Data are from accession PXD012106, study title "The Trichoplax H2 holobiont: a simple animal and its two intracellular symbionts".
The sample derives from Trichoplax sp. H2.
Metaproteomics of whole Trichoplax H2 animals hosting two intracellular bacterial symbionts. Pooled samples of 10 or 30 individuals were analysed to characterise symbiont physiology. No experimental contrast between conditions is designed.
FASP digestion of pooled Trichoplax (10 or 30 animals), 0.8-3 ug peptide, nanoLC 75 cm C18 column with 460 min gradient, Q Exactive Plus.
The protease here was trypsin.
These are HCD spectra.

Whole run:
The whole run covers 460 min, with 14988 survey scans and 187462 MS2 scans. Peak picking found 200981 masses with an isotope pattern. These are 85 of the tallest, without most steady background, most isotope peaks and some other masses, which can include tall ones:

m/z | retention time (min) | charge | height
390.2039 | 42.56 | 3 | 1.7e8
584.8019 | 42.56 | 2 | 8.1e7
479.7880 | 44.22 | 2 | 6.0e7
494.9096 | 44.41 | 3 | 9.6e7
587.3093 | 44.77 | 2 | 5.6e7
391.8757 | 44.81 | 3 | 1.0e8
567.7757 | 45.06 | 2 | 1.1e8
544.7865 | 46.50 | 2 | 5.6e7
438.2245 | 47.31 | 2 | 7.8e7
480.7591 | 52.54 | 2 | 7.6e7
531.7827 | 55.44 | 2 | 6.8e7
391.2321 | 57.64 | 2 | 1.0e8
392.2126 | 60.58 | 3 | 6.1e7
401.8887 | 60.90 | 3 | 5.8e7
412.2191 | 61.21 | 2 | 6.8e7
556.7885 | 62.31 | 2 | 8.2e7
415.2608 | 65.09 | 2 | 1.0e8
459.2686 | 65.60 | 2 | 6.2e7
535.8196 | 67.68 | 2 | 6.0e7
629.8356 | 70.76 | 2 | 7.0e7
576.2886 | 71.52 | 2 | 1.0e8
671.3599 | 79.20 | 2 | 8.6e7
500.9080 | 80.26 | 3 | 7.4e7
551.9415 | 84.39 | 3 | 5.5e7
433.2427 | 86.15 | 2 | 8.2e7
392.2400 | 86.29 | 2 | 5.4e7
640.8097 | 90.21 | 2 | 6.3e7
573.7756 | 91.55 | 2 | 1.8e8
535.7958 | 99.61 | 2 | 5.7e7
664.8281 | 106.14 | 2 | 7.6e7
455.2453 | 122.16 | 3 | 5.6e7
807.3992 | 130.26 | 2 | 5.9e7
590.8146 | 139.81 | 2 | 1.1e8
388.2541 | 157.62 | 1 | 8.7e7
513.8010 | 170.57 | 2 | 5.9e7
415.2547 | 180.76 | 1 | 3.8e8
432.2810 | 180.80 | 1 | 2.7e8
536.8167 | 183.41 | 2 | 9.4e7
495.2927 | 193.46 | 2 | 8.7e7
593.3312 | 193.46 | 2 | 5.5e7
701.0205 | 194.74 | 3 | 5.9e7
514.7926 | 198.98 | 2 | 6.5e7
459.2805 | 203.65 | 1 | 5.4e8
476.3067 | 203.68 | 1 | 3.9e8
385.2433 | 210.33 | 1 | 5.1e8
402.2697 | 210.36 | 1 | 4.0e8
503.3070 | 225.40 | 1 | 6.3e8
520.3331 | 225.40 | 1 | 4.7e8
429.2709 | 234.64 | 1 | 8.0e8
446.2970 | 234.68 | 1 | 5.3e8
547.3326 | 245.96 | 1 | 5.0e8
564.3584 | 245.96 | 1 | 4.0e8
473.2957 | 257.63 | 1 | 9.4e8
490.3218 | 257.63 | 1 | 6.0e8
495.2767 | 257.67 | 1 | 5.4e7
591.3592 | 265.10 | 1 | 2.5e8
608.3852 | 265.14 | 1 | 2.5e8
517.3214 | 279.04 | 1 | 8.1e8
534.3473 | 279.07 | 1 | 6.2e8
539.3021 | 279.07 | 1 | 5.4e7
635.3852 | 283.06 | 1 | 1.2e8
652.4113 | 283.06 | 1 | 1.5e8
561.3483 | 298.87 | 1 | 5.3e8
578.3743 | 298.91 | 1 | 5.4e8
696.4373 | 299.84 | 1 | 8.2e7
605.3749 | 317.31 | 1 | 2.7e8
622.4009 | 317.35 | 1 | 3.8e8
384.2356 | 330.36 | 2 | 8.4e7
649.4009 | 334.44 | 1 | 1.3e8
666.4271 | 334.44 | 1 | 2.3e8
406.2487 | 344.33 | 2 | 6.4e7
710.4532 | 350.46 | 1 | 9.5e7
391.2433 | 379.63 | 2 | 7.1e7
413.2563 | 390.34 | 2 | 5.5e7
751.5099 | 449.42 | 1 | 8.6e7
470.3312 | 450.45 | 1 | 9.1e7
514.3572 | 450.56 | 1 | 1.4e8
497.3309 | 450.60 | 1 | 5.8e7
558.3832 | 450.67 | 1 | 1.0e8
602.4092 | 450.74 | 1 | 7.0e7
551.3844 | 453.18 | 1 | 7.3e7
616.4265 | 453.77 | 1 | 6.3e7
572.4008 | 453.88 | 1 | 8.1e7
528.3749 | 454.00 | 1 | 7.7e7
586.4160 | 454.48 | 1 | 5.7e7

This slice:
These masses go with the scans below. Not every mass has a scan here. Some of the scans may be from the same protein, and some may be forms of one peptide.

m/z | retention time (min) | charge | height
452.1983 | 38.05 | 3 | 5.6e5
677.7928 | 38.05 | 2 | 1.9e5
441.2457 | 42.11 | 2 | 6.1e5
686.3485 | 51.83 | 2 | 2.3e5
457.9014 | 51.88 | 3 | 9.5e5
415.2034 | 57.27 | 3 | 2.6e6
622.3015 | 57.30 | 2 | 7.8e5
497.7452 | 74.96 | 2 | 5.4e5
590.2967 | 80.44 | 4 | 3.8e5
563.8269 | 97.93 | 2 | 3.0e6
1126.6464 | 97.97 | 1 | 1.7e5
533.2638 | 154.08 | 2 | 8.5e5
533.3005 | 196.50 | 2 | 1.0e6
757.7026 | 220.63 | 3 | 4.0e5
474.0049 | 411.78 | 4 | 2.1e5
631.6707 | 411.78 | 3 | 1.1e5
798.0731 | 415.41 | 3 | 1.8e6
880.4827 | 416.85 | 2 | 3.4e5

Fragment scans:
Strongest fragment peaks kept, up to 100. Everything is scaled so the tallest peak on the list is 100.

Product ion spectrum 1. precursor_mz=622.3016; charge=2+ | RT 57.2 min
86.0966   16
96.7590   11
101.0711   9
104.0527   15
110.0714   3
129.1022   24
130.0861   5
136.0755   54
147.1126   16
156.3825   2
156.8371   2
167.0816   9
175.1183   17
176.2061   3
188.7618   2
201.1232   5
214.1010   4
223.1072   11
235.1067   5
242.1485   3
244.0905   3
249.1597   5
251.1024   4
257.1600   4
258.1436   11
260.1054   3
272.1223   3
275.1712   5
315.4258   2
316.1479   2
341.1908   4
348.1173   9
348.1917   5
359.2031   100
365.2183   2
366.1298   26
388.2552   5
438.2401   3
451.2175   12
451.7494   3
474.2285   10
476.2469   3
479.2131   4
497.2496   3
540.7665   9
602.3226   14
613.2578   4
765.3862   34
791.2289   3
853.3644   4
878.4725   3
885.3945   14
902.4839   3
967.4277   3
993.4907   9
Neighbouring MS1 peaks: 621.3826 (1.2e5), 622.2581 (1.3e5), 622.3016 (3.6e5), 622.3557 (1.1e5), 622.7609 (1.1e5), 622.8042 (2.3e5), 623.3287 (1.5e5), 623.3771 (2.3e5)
Best candidate: YSDIYKDPSR
Confidence in the match: very strong, 99%
From: Methyltransferase domain-containing protein (TRIADDRAFT_61334, B3SAP7, Trichoplax adhaerens)
Annotation:
  359.2031 y3
  136.0755 imm Y
  765.3862 y6
  366.1298 b3
  175.1183 y1
  86.0966 imm L/I
  885.3945 b7
  602.3226 y5
  451.2175 a4
  223.1072 a2
  474.2285 y4
  540.7665 y9++
  348.1173 b3-H2O
  993.4907 y8
  341.1908 y3-H2O
  479.2131 b4
  251.1024 b2
  878.4725 y7
  497.2496 y8++
  316.1479 int. SDI

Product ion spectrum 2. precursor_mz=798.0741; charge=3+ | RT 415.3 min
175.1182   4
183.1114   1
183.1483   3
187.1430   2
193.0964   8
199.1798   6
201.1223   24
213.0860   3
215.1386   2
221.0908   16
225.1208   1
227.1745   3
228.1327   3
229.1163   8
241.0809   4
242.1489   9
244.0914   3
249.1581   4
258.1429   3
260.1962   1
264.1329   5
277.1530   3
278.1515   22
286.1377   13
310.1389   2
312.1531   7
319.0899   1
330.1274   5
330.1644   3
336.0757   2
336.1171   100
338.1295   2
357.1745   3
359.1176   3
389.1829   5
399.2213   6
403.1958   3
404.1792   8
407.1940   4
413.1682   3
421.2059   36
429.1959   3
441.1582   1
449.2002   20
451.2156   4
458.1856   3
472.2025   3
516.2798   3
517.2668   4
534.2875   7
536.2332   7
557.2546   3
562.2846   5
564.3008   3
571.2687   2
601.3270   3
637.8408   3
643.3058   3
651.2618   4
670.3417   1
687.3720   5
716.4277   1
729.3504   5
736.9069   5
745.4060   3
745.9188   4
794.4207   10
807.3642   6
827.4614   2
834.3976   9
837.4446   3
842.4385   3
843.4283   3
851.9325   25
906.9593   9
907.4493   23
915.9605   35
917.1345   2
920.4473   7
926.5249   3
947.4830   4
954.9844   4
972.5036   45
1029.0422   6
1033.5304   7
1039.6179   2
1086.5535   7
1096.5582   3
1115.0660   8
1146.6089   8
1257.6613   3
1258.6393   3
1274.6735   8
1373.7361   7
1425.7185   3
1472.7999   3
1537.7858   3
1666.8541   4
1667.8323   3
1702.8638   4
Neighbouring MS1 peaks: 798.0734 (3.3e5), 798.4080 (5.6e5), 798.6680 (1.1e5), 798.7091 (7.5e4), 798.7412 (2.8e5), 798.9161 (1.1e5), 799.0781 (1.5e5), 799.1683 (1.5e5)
Best candidate: YGDILQDDVVQLLLRDEEMK
Confidence in the match: very strong, 99%
From: Methyltransferase domain-containing protein (TRIADDRAFT_61334, B3SAP7, Trichoplax adhaerens)
Annotation:
  336.1171 b3
  972.5036 y16++
  421.2059 a4
  915.9605 y15++
  851.9325 y14++
  201.1223 int. DI-CO
  907.4493 y15-NH3++
  278.1515 y2
  449.2002 b4
  221.0908 b2
  286.1377 int. GDI
  794.4207 y13++
  242.1489 int. LQ
  906.9593 y15-H2O++
  1274.6735 y10
  1115.0660 y19++
  1146.6089 y9
  229.1163 int. DI
  193.0964 a2
  404.1792 y6++
  1086.5535 y18++
  1373.7361 y11
  1033.5304 y8
  536.2332 y4
  534.2875 a5
  920.4473 y7
  199.1798 int. IL-CO
  399.2213 int. GDIL
  1029.0422 y17++
  807.3642 y6
  736.9069 y12++
  562.2846 b5
  389.1829 y3-H2O
  330.1274 int. DDV
  687.3720 y11++
  407.1940 y3
  517.2668 y8++
  651.2618 y5
  1702.8638 y14
  458.1856 int. QDDV
  244.0914 int. QD
  429.1959 int. DDVV
  227.1745 int. IL
  472.2025 int. LQDD
  357.1745 int. LQD
  1472.7999 y12
  228.1327 int. VQ
  359.1176 int. QDD
  637.8408 y10++
  843.4283 y14-NH3++

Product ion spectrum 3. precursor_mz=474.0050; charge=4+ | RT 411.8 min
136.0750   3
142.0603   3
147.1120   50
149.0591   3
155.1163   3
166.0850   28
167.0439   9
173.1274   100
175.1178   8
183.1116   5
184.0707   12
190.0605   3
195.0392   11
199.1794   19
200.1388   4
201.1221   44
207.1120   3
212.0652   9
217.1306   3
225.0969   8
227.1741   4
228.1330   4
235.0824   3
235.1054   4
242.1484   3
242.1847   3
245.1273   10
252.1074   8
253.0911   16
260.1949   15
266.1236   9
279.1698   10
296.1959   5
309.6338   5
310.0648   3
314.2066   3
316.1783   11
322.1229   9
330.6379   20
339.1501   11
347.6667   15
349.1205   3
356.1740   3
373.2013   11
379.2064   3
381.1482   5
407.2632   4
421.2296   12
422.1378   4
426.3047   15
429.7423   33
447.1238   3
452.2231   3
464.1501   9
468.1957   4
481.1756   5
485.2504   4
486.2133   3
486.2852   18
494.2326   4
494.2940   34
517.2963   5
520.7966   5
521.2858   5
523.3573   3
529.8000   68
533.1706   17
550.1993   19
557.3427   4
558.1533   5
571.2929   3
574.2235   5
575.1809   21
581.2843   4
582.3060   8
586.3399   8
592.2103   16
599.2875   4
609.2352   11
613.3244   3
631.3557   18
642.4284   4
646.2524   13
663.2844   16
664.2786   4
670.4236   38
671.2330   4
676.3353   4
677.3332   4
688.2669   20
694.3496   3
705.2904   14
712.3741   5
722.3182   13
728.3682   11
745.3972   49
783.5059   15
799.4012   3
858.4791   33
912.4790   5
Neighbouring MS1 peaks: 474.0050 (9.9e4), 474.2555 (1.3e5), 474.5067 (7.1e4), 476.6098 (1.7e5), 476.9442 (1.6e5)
Best candidate: NNDHQLLSLLNHSFLK
Confidence in the match: very strong, 99%
From: Methyltransferase domain-containing protein (TRIADDRAFT_61334, B3SAP7, Trichoplax adhaerens)
Annotation:
  529.8000 y9++
  147.1120 y1
  745.3972 y6
  494.2940 y4
  429.7423 y7++
  858.4791 y7
  631.3557 y5
  486.2852 y8++
  592.2103 b5-NH3
  260.1949 y2
  705.2904 b6-NH3
  722.3182 b6
  421.2296 y7-NH3++
  728.3682 y6-NH3
  316.1783 y5++
  609.2352 b5
  373.2013 y6++
  464.1501 b4-NH3
  212.0652 b2-NH3
  586.3399 y10++
  381.1482 int. DHQ
  520.7966 y9-H2O++
  296.1959 int. LLS-H2O
  521.2858 y9-NH3++
  481.1756 b4
  517.2963 y13+++
  407.2632 y3
  485.2504 int. HSFL
  494.2326 int. DHQL
  242.1847 y2-H2O
  314.2066 int. LLS
  452.2231 int. LNHS
  379.2064 int. HQL

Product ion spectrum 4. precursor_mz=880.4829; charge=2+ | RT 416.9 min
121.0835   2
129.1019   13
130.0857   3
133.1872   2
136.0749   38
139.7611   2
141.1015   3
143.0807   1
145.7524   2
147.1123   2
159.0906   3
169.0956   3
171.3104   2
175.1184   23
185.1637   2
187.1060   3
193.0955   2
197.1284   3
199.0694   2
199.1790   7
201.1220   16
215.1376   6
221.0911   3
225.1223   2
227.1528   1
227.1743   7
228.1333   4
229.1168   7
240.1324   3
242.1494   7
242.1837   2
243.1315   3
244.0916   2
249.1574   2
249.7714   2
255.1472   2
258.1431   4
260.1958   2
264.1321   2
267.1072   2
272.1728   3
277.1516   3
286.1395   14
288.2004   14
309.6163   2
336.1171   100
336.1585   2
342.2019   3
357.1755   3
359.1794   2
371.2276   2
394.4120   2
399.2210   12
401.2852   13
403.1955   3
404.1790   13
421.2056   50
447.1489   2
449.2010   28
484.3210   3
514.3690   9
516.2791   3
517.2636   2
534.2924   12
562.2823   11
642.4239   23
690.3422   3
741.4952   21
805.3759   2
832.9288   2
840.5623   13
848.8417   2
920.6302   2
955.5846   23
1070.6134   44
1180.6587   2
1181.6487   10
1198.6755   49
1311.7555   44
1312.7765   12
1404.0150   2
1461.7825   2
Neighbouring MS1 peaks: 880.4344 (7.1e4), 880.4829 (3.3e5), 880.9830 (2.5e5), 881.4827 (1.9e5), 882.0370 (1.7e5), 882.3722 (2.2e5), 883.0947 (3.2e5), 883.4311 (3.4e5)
Relative to scan 2, the neutral mass is about 632.25 Da lighter. Shared peaks include scan 2's b2, b3, b4 and b5. Shifted by that mass: scan 2's y6 to 175.1184 (y1 here), y7 to 288.2004 (y2 here), y8 to 401.2852 (y3 here), y9 to 514.3690 (y4 here), y10 to 642.4239 (y5 here).
Best candidate: YGDILQDDVVQLLLR
Confidence in the match: very strong, 99%
From: Methyltransferase domain-containing protein (TRIADDRAFT_61334, B3SAP7, Trichoplax adhaerens)
Annotation:
  336.1171 b3
  421.2056 a4
  1198.6755 y10
  1311.7555 y11
  1070.6134 y9
  136.0749 imm Y
  449.2010 b4
  175.1184 y1
  642.4239 y5
  955.5846 y8
  741.4952 y6
  201.1220 int. DI-CO
  286.1395 int. GDI
  288.2004 y2
  401.2852 y3
  840.5623 y7
  399.2210 int. GDIL
  534.2924 a5
  562.2823 b5
  1181.6487 y10-NH3
  514.3690 y4
  242.1494 int. LQ
  227.1743 int. IL
  229.1168 int. DI
  199.1790 int. IL-CO
  228.1333 int. VQ
  221.0911 b2
  357.1755 int. LQD
  342.2019 int. DIL
  690.3422 b6
  805.3759 b7
  1180.6587 y10-H2O
  244.0916 int. QD
  193.0955 a2

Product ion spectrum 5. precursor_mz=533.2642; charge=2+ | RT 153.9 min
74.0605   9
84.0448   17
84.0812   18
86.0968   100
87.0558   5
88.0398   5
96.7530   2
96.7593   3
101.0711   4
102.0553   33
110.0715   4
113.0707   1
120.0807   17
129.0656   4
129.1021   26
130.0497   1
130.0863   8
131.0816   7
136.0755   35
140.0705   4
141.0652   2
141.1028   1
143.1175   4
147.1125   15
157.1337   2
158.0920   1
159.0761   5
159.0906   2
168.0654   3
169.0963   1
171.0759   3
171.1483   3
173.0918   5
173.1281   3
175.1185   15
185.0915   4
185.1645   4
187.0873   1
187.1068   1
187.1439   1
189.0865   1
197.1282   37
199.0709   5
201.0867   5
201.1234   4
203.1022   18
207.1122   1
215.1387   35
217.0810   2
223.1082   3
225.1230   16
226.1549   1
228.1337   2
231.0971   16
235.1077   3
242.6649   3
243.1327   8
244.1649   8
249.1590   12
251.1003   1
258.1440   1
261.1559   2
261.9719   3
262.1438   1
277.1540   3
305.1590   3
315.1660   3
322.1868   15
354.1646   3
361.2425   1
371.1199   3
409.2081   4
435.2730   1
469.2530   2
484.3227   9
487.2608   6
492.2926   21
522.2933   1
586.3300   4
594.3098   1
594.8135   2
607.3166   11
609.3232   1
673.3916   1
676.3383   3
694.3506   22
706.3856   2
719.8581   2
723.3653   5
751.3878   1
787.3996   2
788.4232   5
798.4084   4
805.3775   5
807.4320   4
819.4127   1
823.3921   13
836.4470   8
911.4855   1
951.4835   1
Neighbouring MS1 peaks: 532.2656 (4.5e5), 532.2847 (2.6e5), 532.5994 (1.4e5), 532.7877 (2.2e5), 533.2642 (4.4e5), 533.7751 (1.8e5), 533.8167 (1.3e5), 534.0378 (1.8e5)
Best candidate: ELESDGLFR
Confidence in the match: very strong, 99%
From: Methyltransferase domain-containing protein (TRIADDRAFT_61334, B3SAP7, Trichoplax adhaerens)
Annotation:
  86.0968 imm L/I
  215.1387 a2
  102.0553 a1
  694.3506 y6
  492.2926 y4
  84.0448 imm E-H2O
  120.0807 imm F
  225.1230 b2-H2O
  175.1185 y1
  322.1868 y2
  823.3921 y7
  607.3166 y5
  243.1327 b2
  199.0709 int. ES-H2O
  805.3775 y7-H2O
  88.0398 imm D
  305.1590 y2-NH3
  676.3383 y6-H2O
  354.1646 b3-H2O
  217.0810 int. ES
  158.0920 y1-NH3
  189.0865 int. ES-CO
  435.2730 y3

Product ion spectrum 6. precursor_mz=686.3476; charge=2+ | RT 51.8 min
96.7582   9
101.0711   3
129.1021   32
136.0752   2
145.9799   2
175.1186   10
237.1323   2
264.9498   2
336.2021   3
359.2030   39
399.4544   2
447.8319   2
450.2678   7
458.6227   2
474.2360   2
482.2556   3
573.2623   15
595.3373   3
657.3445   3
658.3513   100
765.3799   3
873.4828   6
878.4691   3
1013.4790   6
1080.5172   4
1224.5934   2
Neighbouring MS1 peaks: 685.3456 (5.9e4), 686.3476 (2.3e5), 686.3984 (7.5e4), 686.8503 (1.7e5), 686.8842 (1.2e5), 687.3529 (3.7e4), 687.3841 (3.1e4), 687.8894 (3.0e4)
Relative to scan 1, this peptide measures about 128.09 Da heavier. Recurring here: that scan's y1, y3, y4, y6 and y7. Moved by the same mass: that scan's b7 to 1013.4790 (b8 here).
Best candidate: KYSDIYKDPSR
Confidence in the match: very strong, 99%
From: Methyltransferase domain-containing protein (TRIADDRAFT_61334, B3SAP7, Trichoplax adhaerens)
Annotation:
  359.2030 y3
  175.1186 y1
  1013.4790 b8
  1080.5172 y9
  765.3799 y6
  878.4691 y7
  474.2360 y4
  136.0752 imm Y

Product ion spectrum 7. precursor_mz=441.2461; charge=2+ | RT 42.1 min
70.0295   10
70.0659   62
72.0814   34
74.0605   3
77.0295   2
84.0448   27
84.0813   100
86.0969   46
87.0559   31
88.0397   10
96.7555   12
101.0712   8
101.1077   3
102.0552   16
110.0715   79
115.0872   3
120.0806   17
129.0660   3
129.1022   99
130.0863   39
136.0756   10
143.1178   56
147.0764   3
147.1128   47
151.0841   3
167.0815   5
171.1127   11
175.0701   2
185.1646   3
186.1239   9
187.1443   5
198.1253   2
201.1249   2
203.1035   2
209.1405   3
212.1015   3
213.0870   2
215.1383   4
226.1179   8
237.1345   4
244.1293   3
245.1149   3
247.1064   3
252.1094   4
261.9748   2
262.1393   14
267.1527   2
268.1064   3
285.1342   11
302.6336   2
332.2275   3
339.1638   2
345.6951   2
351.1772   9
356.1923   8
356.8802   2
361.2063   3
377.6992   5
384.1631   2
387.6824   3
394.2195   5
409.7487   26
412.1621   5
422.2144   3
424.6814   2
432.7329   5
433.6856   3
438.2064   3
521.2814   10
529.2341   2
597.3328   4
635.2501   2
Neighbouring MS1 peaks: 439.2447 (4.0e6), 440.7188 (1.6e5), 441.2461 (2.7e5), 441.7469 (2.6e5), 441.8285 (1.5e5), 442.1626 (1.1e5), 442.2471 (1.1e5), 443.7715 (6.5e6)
Best candidate: GLNHVVDK
Confidence in the match: very strong, 99%
From: Methyltransferase domain-containing protein (TRIADDRAFT_61334, B3SAP7, Trichoplax adhaerens)
Annotation:
  84.0813 imm K-NH3
  129.1022 y1-H2O
  110.0715 imm H
  143.1178 a2
  147.1128 y1
  86.0969 imm L/I
  130.0863 y1-NH3
  72.0814 imm V
  87.0559 imm N
  262.1393 y2
  171.1127 b2
  88.0397 imm D
  521.2814 b5
  351.1772 int. NHV
  356.1923 y6++
  394.2195 a4
  432.7329 precursor-NH3++
  597.3328 y5
  422.2144 b4
  244.1293 y2-H2O
  361.2063 y3
  245.1149 y2-NH3
  101.1077 imm K

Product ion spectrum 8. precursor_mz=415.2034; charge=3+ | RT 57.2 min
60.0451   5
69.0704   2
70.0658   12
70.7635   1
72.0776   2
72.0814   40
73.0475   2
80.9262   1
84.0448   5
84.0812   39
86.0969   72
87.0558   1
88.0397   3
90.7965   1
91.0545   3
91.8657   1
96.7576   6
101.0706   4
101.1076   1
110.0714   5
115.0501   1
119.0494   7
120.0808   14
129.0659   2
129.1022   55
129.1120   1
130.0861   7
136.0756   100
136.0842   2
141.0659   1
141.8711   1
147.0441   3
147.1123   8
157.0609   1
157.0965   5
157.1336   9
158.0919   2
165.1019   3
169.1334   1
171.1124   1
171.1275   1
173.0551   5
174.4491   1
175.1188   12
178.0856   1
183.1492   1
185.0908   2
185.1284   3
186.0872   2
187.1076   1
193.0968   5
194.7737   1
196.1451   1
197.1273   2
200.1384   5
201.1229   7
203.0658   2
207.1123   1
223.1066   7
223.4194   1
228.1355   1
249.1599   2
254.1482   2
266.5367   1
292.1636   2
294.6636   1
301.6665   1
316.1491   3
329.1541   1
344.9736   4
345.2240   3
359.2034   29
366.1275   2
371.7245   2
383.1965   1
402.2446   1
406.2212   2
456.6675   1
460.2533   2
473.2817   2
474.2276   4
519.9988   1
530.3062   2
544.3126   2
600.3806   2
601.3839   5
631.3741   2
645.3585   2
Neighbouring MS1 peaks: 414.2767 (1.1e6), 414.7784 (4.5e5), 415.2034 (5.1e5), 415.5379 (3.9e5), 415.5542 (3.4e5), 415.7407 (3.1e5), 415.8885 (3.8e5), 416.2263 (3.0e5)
The same neutral mass as scan 1, at another charge and at about the same time. Shared peaks include scan 1's b3, y1, y3 and y4.
Best candidate: YSDIYKDPSR
Confidence in the match: strong, 95%
From: Methyltransferase domain-containing protein (TRIADDRAFT_61334, B3SAP7, Trichoplax adhaerens)
Annotation:
  136.0756 imm Y
  86.0969 imm L/I
  84.0812 imm K-NH3
  359.2034 y3
  175.1188 y1
  70.0658 imm P
  223.1066 a2
  60.0451 imm S
  157.0965 int. PS-CO
  474.2276 y4
  316.1491 int. SDI
  88.0397 imm D
  203.0658 int. SD
  292.1636 int. YK
  366.1275 b3
  158.0919 y1-NH3
  185.0908 int. PS
  129.1120 imm R
  101.1076 imm K
  301.6665 y5++
  383.1965 y6++

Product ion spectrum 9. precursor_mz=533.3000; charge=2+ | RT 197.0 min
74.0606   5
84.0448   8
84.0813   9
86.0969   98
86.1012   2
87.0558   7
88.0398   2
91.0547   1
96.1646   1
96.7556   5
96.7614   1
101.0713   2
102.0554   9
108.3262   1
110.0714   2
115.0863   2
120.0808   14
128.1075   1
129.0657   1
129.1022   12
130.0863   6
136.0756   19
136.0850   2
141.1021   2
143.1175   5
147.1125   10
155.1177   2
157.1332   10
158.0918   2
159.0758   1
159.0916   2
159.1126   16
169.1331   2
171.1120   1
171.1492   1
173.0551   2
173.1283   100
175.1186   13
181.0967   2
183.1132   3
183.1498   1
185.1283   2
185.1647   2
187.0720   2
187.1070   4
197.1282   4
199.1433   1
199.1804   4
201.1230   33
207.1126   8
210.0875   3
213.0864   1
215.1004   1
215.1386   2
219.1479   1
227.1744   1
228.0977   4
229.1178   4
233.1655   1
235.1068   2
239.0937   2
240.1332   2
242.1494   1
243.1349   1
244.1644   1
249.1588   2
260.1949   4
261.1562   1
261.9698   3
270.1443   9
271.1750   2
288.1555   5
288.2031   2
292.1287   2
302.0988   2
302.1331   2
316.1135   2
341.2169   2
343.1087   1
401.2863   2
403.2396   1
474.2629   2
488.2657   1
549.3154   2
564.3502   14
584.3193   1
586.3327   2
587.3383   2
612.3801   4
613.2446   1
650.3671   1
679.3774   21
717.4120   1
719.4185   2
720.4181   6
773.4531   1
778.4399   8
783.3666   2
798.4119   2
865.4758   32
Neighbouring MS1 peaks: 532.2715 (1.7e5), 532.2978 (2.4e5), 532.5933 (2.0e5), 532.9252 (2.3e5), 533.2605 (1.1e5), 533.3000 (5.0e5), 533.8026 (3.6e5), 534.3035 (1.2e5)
Best candidate: SLSVDYIIR
Confidence in the match: very strong, 99%
From: Methyltransferase domain-containing protein (TRIADDRAFT_61334, B3SAP7, Trichoplax adhaerens)
Annotation:
  173.1283 a2
  86.0969 imm L/I
  201.1230 b2
  865.4758 y7
  679.3774 y5
  136.0756 imm Y
  159.1126 int. SV-CO
  564.3502 y4
  175.1186 y1
  270.1443 b3-H2O
  778.4399 y6
  288.1555 b3
  199.1804 int. II-CO
  187.1070 int. SV
  183.1132 b2-H2O
  401.2863 y3
  271.1750 y2-NH3
  88.0398 imm D
  158.0918 y1-NH3
  302.1331 int. SVD
  288.2031 y2
  215.1004 int. VD
  227.1744 int. II

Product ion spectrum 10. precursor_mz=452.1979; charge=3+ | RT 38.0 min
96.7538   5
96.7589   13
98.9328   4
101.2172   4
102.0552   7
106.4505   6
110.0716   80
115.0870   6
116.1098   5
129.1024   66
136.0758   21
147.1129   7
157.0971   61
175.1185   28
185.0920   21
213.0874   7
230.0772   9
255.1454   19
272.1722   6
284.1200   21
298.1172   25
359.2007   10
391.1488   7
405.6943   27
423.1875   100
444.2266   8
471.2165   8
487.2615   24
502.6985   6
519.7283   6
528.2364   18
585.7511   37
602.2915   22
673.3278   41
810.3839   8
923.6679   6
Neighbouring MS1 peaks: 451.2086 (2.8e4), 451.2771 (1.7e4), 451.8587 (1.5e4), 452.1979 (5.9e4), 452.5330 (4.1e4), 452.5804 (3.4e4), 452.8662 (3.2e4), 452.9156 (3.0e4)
Best candidate: SPDNMHADQSPR
Confidence in the match: very strong, 99%
From: Methyltransferase domain-containing protein (TRIADDRAFT_61334, B3SAP7, Trichoplax adhaerens)
Annotation:
  423.1875 y11+++
  110.0716 imm H
  157.0971 a2
  673.3278 y6
  585.7511 y10++
  175.1185 y1
  405.6943 y7++
  487.2615 y4
  602.2915 y5
  185.0920 b2
  255.1454 y2-NH3
  528.2364 y9++
  359.2007 y3
  230.0772 int. DN
  810.3839 y7
  471.2165 y8++
  213.0874 int. PD
  272.1722 y2
  519.7283 y9-NH3++

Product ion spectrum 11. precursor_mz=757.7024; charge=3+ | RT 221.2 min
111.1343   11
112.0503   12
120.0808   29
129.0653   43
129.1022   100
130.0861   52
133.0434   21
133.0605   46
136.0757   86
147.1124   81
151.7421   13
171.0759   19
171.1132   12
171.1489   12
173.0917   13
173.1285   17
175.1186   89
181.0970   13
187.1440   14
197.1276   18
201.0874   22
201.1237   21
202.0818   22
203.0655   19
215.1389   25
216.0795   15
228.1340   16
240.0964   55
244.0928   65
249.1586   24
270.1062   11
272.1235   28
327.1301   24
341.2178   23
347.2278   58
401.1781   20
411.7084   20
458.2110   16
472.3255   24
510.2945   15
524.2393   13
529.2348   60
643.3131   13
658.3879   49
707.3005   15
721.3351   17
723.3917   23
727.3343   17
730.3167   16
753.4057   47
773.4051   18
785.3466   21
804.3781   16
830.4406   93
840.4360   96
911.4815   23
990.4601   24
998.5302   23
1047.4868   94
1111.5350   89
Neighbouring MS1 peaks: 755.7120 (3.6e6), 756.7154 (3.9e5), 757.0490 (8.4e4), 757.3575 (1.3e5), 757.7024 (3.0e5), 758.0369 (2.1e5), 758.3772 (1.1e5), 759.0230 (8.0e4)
Best candidate: REDQPTIVGDIGC[+57.0215]GDADAIIR
Confidence in the match: very strong, 99%
From: Methyltransferase domain-containing protein (TRIADDRAFT_61334, B3SAP7, Trichoplax adhaerens)
Annotation:
  840.4360 b7
  1047.4868 y10
  830.4406 y8
  1111.5350 b10
  175.1186 y1
  244.0928 int. GDA
  529.2348 b4
  658.3879 y6
  272.1235 int. VGD
  990.4601 y9
  472.3255 y4
  133.0434 imm C(cam)
  411.7084 b7-H2O++
  401.1781 b3
  773.4051 y7
  721.3351 b13++
  727.3343 b6
  524.2393 y10++

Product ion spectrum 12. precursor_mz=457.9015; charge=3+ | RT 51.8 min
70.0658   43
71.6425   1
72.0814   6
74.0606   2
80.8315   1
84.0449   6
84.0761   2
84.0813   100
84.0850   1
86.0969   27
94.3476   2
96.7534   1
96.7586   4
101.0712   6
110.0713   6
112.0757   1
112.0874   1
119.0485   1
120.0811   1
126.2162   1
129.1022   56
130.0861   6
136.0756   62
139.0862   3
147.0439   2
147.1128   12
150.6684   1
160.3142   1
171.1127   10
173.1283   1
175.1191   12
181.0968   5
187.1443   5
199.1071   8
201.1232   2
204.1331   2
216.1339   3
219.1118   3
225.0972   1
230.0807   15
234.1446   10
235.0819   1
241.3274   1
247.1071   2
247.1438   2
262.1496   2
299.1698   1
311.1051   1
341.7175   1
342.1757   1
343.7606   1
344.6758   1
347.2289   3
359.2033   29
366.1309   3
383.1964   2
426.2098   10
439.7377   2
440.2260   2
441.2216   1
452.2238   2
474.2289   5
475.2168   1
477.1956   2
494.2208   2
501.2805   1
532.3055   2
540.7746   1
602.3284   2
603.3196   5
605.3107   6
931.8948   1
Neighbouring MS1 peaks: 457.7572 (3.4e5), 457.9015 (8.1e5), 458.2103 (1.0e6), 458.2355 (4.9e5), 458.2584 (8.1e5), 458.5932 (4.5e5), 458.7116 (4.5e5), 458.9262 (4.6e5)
Same neutral mass as scan 6, in a different charge state and at about the same time. Shared peaks include that scan's y1, y3 and y4.
Best candidate: KYSDIYKDPSR
Confidence in the match: very strong, 99%
From: Methyltransferase domain-containing protein (TRIADDRAFT_61334, B3SAP7, Trichoplax adhaerens)
Annotation:
  84.0813 imm K-NH3
  136.0756 imm Y
  70.0658 imm P
  359.2033 y3
  86.0969 imm L/I
  175.1191 y1
  181.0968 b3-H2O++
  474.2289 y4
  366.1309 int. YSD
  262.1496 y2
  452.2238 precursor-NH3+++
  602.3284 y5
  477.1956 b4-NH3
  383.1964 y6++
  439.7377 y7++
  494.2208 b4
  540.7746 y9++
  441.2216 b7-NH3++
  342.1757 y3-NH3
  112.0874 imm R-NH3

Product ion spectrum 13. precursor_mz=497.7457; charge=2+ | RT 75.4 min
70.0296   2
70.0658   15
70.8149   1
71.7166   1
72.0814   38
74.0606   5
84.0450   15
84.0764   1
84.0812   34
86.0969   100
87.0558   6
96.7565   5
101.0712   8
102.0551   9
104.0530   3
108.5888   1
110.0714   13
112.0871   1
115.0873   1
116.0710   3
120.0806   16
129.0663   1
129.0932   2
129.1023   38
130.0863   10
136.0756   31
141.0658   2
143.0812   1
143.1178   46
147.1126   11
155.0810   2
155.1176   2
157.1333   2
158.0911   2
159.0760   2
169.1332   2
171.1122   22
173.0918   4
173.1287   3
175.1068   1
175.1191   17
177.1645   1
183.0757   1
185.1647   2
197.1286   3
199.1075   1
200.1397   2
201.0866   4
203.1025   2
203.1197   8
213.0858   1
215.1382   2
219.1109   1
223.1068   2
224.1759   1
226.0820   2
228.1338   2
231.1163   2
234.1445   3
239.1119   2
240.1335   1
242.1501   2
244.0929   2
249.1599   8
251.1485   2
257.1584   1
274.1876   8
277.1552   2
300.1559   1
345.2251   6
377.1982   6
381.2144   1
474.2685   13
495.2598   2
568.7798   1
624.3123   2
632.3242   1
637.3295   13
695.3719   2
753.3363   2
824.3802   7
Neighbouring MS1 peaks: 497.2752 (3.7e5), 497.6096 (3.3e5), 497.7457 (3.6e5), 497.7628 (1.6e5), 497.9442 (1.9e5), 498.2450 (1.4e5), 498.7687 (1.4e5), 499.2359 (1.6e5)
Best candidate: GLAEENFSK
Confidence in the match: very strong, 99%
From: Methyltransferase domain-containing protein (TRIADDRAFT_61334, B3SAP7, Trichoplax adhaerens)
Annotation:
  86.0969 imm L/I
  143.1178 a2
  129.1023 y1-H2O
  84.0812 imm K-NH3
  171.1122 b2
  120.0806 imm F
  84.0450 imm E-H2O
  147.1126 y1
  130.0863 y1-NH3
  102.0551 imm E
  824.3802 y7
  87.0558 imm N
  234.1445 y2
  242.1501 b3
  753.3363 y6
  495.2598 y4
  381.2144 y3

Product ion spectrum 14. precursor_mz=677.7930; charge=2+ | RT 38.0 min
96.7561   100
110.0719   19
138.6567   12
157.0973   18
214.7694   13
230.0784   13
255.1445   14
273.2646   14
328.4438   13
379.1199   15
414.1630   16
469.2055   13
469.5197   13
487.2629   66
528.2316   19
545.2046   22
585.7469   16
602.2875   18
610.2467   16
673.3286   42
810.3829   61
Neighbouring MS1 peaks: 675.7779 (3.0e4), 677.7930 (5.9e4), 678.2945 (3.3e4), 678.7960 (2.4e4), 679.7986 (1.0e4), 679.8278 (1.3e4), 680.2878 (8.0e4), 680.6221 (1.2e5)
Same neutral mass as scan 10, in a different charge state and at about the same time. Shared peaks include that scan's y4, y5, y6, y7, y9++ and y10++.
Best candidate: SPDNMHADQSPR
Confidence in the match: very strong, 99%
From: Methyltransferase domain-containing protein (TRIADDRAFT_61334, B3SAP7, Trichoplax adhaerens)
Annotation:
  487.2629 y4
  810.3829 y7
  673.3286 y6
  545.2046 b5
  528.2316 y9++
  110.0719 imm H
  602.2875 y5
  157.0973 a2
  414.1630 b4
  585.7469 y10++
  255.1445 y2-NH3
  230.0784 int. DN

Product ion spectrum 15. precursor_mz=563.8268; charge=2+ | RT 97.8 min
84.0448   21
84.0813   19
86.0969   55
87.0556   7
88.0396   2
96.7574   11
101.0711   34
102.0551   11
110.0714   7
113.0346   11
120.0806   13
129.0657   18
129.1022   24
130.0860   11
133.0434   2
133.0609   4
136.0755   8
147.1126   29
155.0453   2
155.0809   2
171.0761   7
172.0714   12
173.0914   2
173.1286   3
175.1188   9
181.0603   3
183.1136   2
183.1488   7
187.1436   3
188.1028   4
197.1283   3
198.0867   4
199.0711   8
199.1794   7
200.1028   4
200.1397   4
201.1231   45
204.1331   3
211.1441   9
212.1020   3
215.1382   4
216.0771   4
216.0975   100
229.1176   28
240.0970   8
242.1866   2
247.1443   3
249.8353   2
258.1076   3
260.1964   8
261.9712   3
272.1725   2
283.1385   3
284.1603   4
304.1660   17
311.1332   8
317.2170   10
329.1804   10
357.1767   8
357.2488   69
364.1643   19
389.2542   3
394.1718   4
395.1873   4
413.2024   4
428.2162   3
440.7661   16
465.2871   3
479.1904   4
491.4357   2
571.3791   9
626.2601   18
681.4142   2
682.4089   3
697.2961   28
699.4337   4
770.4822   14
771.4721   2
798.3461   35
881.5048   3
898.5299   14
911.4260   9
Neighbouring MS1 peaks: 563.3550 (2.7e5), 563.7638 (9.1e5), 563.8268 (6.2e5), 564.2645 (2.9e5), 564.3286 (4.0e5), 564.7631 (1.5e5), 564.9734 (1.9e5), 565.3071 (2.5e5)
Best candidate: VEQAQTIPLK
Confidence in the match: very strong, 99%
From: Methyltransferase domain-containing protein (TRIADDRAFT_61334, B3SAP7, Trichoplax adhaerens)
Annotation:
  357.2488 y3
  86.0969 imm L/I
  201.1231 a2
  101.0711 imm Q
  147.1126 y1
  229.1176 b2
  129.1022 y1-H2O
  84.0448 imm E-H2O
  84.0813 imm K-NH3
  440.7661 y8-H2O++
  770.4822 y7
  898.5299 y8
  130.0860 y1-NH3
  102.0551 imm E
  329.1804 a3
  571.3791 y5
  260.1964 y2
  357.1767 b3
  699.4337 y6
  881.5048 y8-NH3
  682.4089 y6-NH3
  428.2162 b4
  242.1866 y2-H2O
Another precursor seems to contribute: TNITAFDC[+57.0215]GK, charge 2, m/z 563.76; its peaks: y2 204.1331, b2 216.0975, y3 364.1643, y4 479.1904, y5 626.2601, y6 697.2961, y7 798.3461, y8 911.4260

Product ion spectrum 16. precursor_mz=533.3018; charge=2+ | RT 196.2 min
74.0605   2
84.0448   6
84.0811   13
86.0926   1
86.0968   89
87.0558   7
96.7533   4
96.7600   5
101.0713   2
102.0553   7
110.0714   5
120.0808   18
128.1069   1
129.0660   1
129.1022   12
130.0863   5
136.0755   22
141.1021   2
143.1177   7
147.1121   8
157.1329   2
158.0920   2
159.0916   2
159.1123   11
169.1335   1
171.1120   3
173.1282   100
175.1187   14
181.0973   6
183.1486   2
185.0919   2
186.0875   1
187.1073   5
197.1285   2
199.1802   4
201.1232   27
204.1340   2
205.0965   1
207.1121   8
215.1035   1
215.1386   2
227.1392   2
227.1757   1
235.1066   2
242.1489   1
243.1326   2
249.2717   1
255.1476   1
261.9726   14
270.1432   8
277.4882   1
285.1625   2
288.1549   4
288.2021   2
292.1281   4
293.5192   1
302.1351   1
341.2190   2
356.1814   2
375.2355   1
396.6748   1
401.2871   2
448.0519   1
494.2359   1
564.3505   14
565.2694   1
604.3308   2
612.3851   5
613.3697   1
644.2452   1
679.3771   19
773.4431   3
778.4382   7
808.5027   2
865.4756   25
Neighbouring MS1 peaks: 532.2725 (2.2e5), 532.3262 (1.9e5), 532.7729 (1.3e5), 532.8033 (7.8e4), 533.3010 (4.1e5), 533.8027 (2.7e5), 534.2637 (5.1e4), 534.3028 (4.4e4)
The same precursor as scan 9. Recurring here: scan 9's b3, y1, y2, y3, y4, y5, y6 and y7.
Best candidate: SLSVDYIIR
Confidence in the match: very strong, 99%
From: Methyltransferase domain-containing protein (TRIADDRAFT_61334, B3SAP7, Trichoplax adhaerens)
Annotation:
  173.1282 a2
  86.0968 imm L/I
  201.1232 b2
  865.4756 y7
  136.0755 imm Y
  679.3771 y5
  564.3505 y4
  175.1187 y1
  159.1123 int. SV-CO
  270.1432 b3-H2O
  778.4382 y6
  187.1073 int. SV
  288.1549 b3
  199.1802 int. II-CO
  158.0920 y1-NH3
  288.2021 y2
  401.2871 y3
  302.1351 int. SVD
  227.1757 int. II
  215.1035 int. VD

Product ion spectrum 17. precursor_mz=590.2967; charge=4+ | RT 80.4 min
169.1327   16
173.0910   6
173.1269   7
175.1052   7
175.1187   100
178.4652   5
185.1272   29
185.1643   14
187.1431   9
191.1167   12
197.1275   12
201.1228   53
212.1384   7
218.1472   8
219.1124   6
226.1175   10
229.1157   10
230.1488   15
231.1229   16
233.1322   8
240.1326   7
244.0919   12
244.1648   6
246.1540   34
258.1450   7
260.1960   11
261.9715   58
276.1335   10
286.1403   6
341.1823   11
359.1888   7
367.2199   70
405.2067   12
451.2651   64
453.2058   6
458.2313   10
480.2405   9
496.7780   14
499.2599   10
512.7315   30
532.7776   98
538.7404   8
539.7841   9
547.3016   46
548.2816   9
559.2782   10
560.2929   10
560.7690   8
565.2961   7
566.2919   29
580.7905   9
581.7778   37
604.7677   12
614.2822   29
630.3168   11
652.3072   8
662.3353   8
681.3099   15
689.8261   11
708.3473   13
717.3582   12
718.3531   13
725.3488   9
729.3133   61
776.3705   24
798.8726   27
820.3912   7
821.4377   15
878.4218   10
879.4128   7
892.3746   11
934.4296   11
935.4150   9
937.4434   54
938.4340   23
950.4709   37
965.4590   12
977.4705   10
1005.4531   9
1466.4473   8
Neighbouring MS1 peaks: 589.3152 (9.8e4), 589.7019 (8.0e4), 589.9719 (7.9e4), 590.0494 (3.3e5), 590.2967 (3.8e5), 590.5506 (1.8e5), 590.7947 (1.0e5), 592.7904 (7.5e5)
Best candidate: AIDKHPVFAGIDQSTDEKGNSK selected as M+1
Confidence in the match: strong, 90%
From: Methyltransferase domain-containing protein (TRIADDRAFT_61334, B3SAP7, Trichoplax adhaerens)
Annotation:
  547.3016 b5-H2O
  185.1272 b2
  798.8726 y15++
  681.3099 y13-NH3++
  405.2067 y4
  965.4590 y9
  604.7677 y11++
  689.8261 y13++
  878.4218 y8
  548.2816 b5-NH3
  725.3488 y14++
  652.3072 y12-H2O++
  662.3353 y6
  538.7404 y10-NH3++
  258.1450 y5-H2O++
  565.2961 b5

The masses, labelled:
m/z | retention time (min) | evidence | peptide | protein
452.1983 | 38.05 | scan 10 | SPDNMHADQSPR | Methyltransferase domain-containing protein (B3SAP7)
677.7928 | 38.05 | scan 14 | SPDNMHADQSPR | Methyltransferase domain-containing protein (B3SAP7)
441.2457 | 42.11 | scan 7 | GLNHVVDK | Methyltransferase domain-containing protein (B3SAP7)
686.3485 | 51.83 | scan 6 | KYSDIYKDPSR | Methyltransferase domain-containing protein (B3SAP7)
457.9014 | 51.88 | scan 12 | KYSDIYKDPSR | Methyltransferase domain-containing protein (B3SAP7)
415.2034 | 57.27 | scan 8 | YSDIYKDPSR | Methyltransferase domain-containing protein (B3SAP7)
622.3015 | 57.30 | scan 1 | YSDIYKDPSR | Methyltransferase domain-containing protein (B3SAP7)
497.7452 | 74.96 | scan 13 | GLAEENFSK | Methyltransferase domain-containing protein (B3SAP7)
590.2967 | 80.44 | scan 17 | AIDKHPVFAGIDQSTDEKGNSK selected as M+1 | Methyltransferase domain-containing protein (B3SAP7)
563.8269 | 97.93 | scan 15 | VEQAQTIPLK | Methyltransferase domain-containing protein (B3SAP7)
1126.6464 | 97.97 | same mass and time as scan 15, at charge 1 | VEQAQTIPLK | Methyltransferase domain-containing protein (B3SAP7)
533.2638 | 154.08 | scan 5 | ELESDGLFR | Methyltransferase domain-containing protein (B3SAP7)
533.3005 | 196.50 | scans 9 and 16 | SLSVDYIIR | Methyltransferase domain-containing protein (B3SAP7)
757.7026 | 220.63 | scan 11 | REDQPTIVGDIGC[+57.0215]GDADAIIR | Methyltransferase domain-containing protein (B3SAP7)
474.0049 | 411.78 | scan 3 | NNDHQLLSLLNHSFLK | Methyltransferase domain-containing protein (B3SAP7)
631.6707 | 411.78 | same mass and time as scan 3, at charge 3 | NNDHQLLSLLNHSFLK | Methyltransferase domain-containing protein (B3SAP7)
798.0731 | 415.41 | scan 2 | YGDILQDDVVQLLLRDEEMK | Methyltransferase domain-containing protein (B3SAP7)
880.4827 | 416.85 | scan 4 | YGDILQDDVVQLLLR | Methyltransferase domain-containing protein (B3SAP7)

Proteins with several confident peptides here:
- Scans 1, 2, 3, 4, 5, 6, 7, 8, 9, 10, 11, 12, 13, 14, 15, 16 and 17: 13 peptides of Methyltransferase domain-containing protein (TRIADDRAFT_61334, B3SAP7, Trichoplax adhaerens). These scans cover residues 24-69, 84-105, 109-127, 133-152, 236-244, 271-281 and 305-324 of its 371 residues.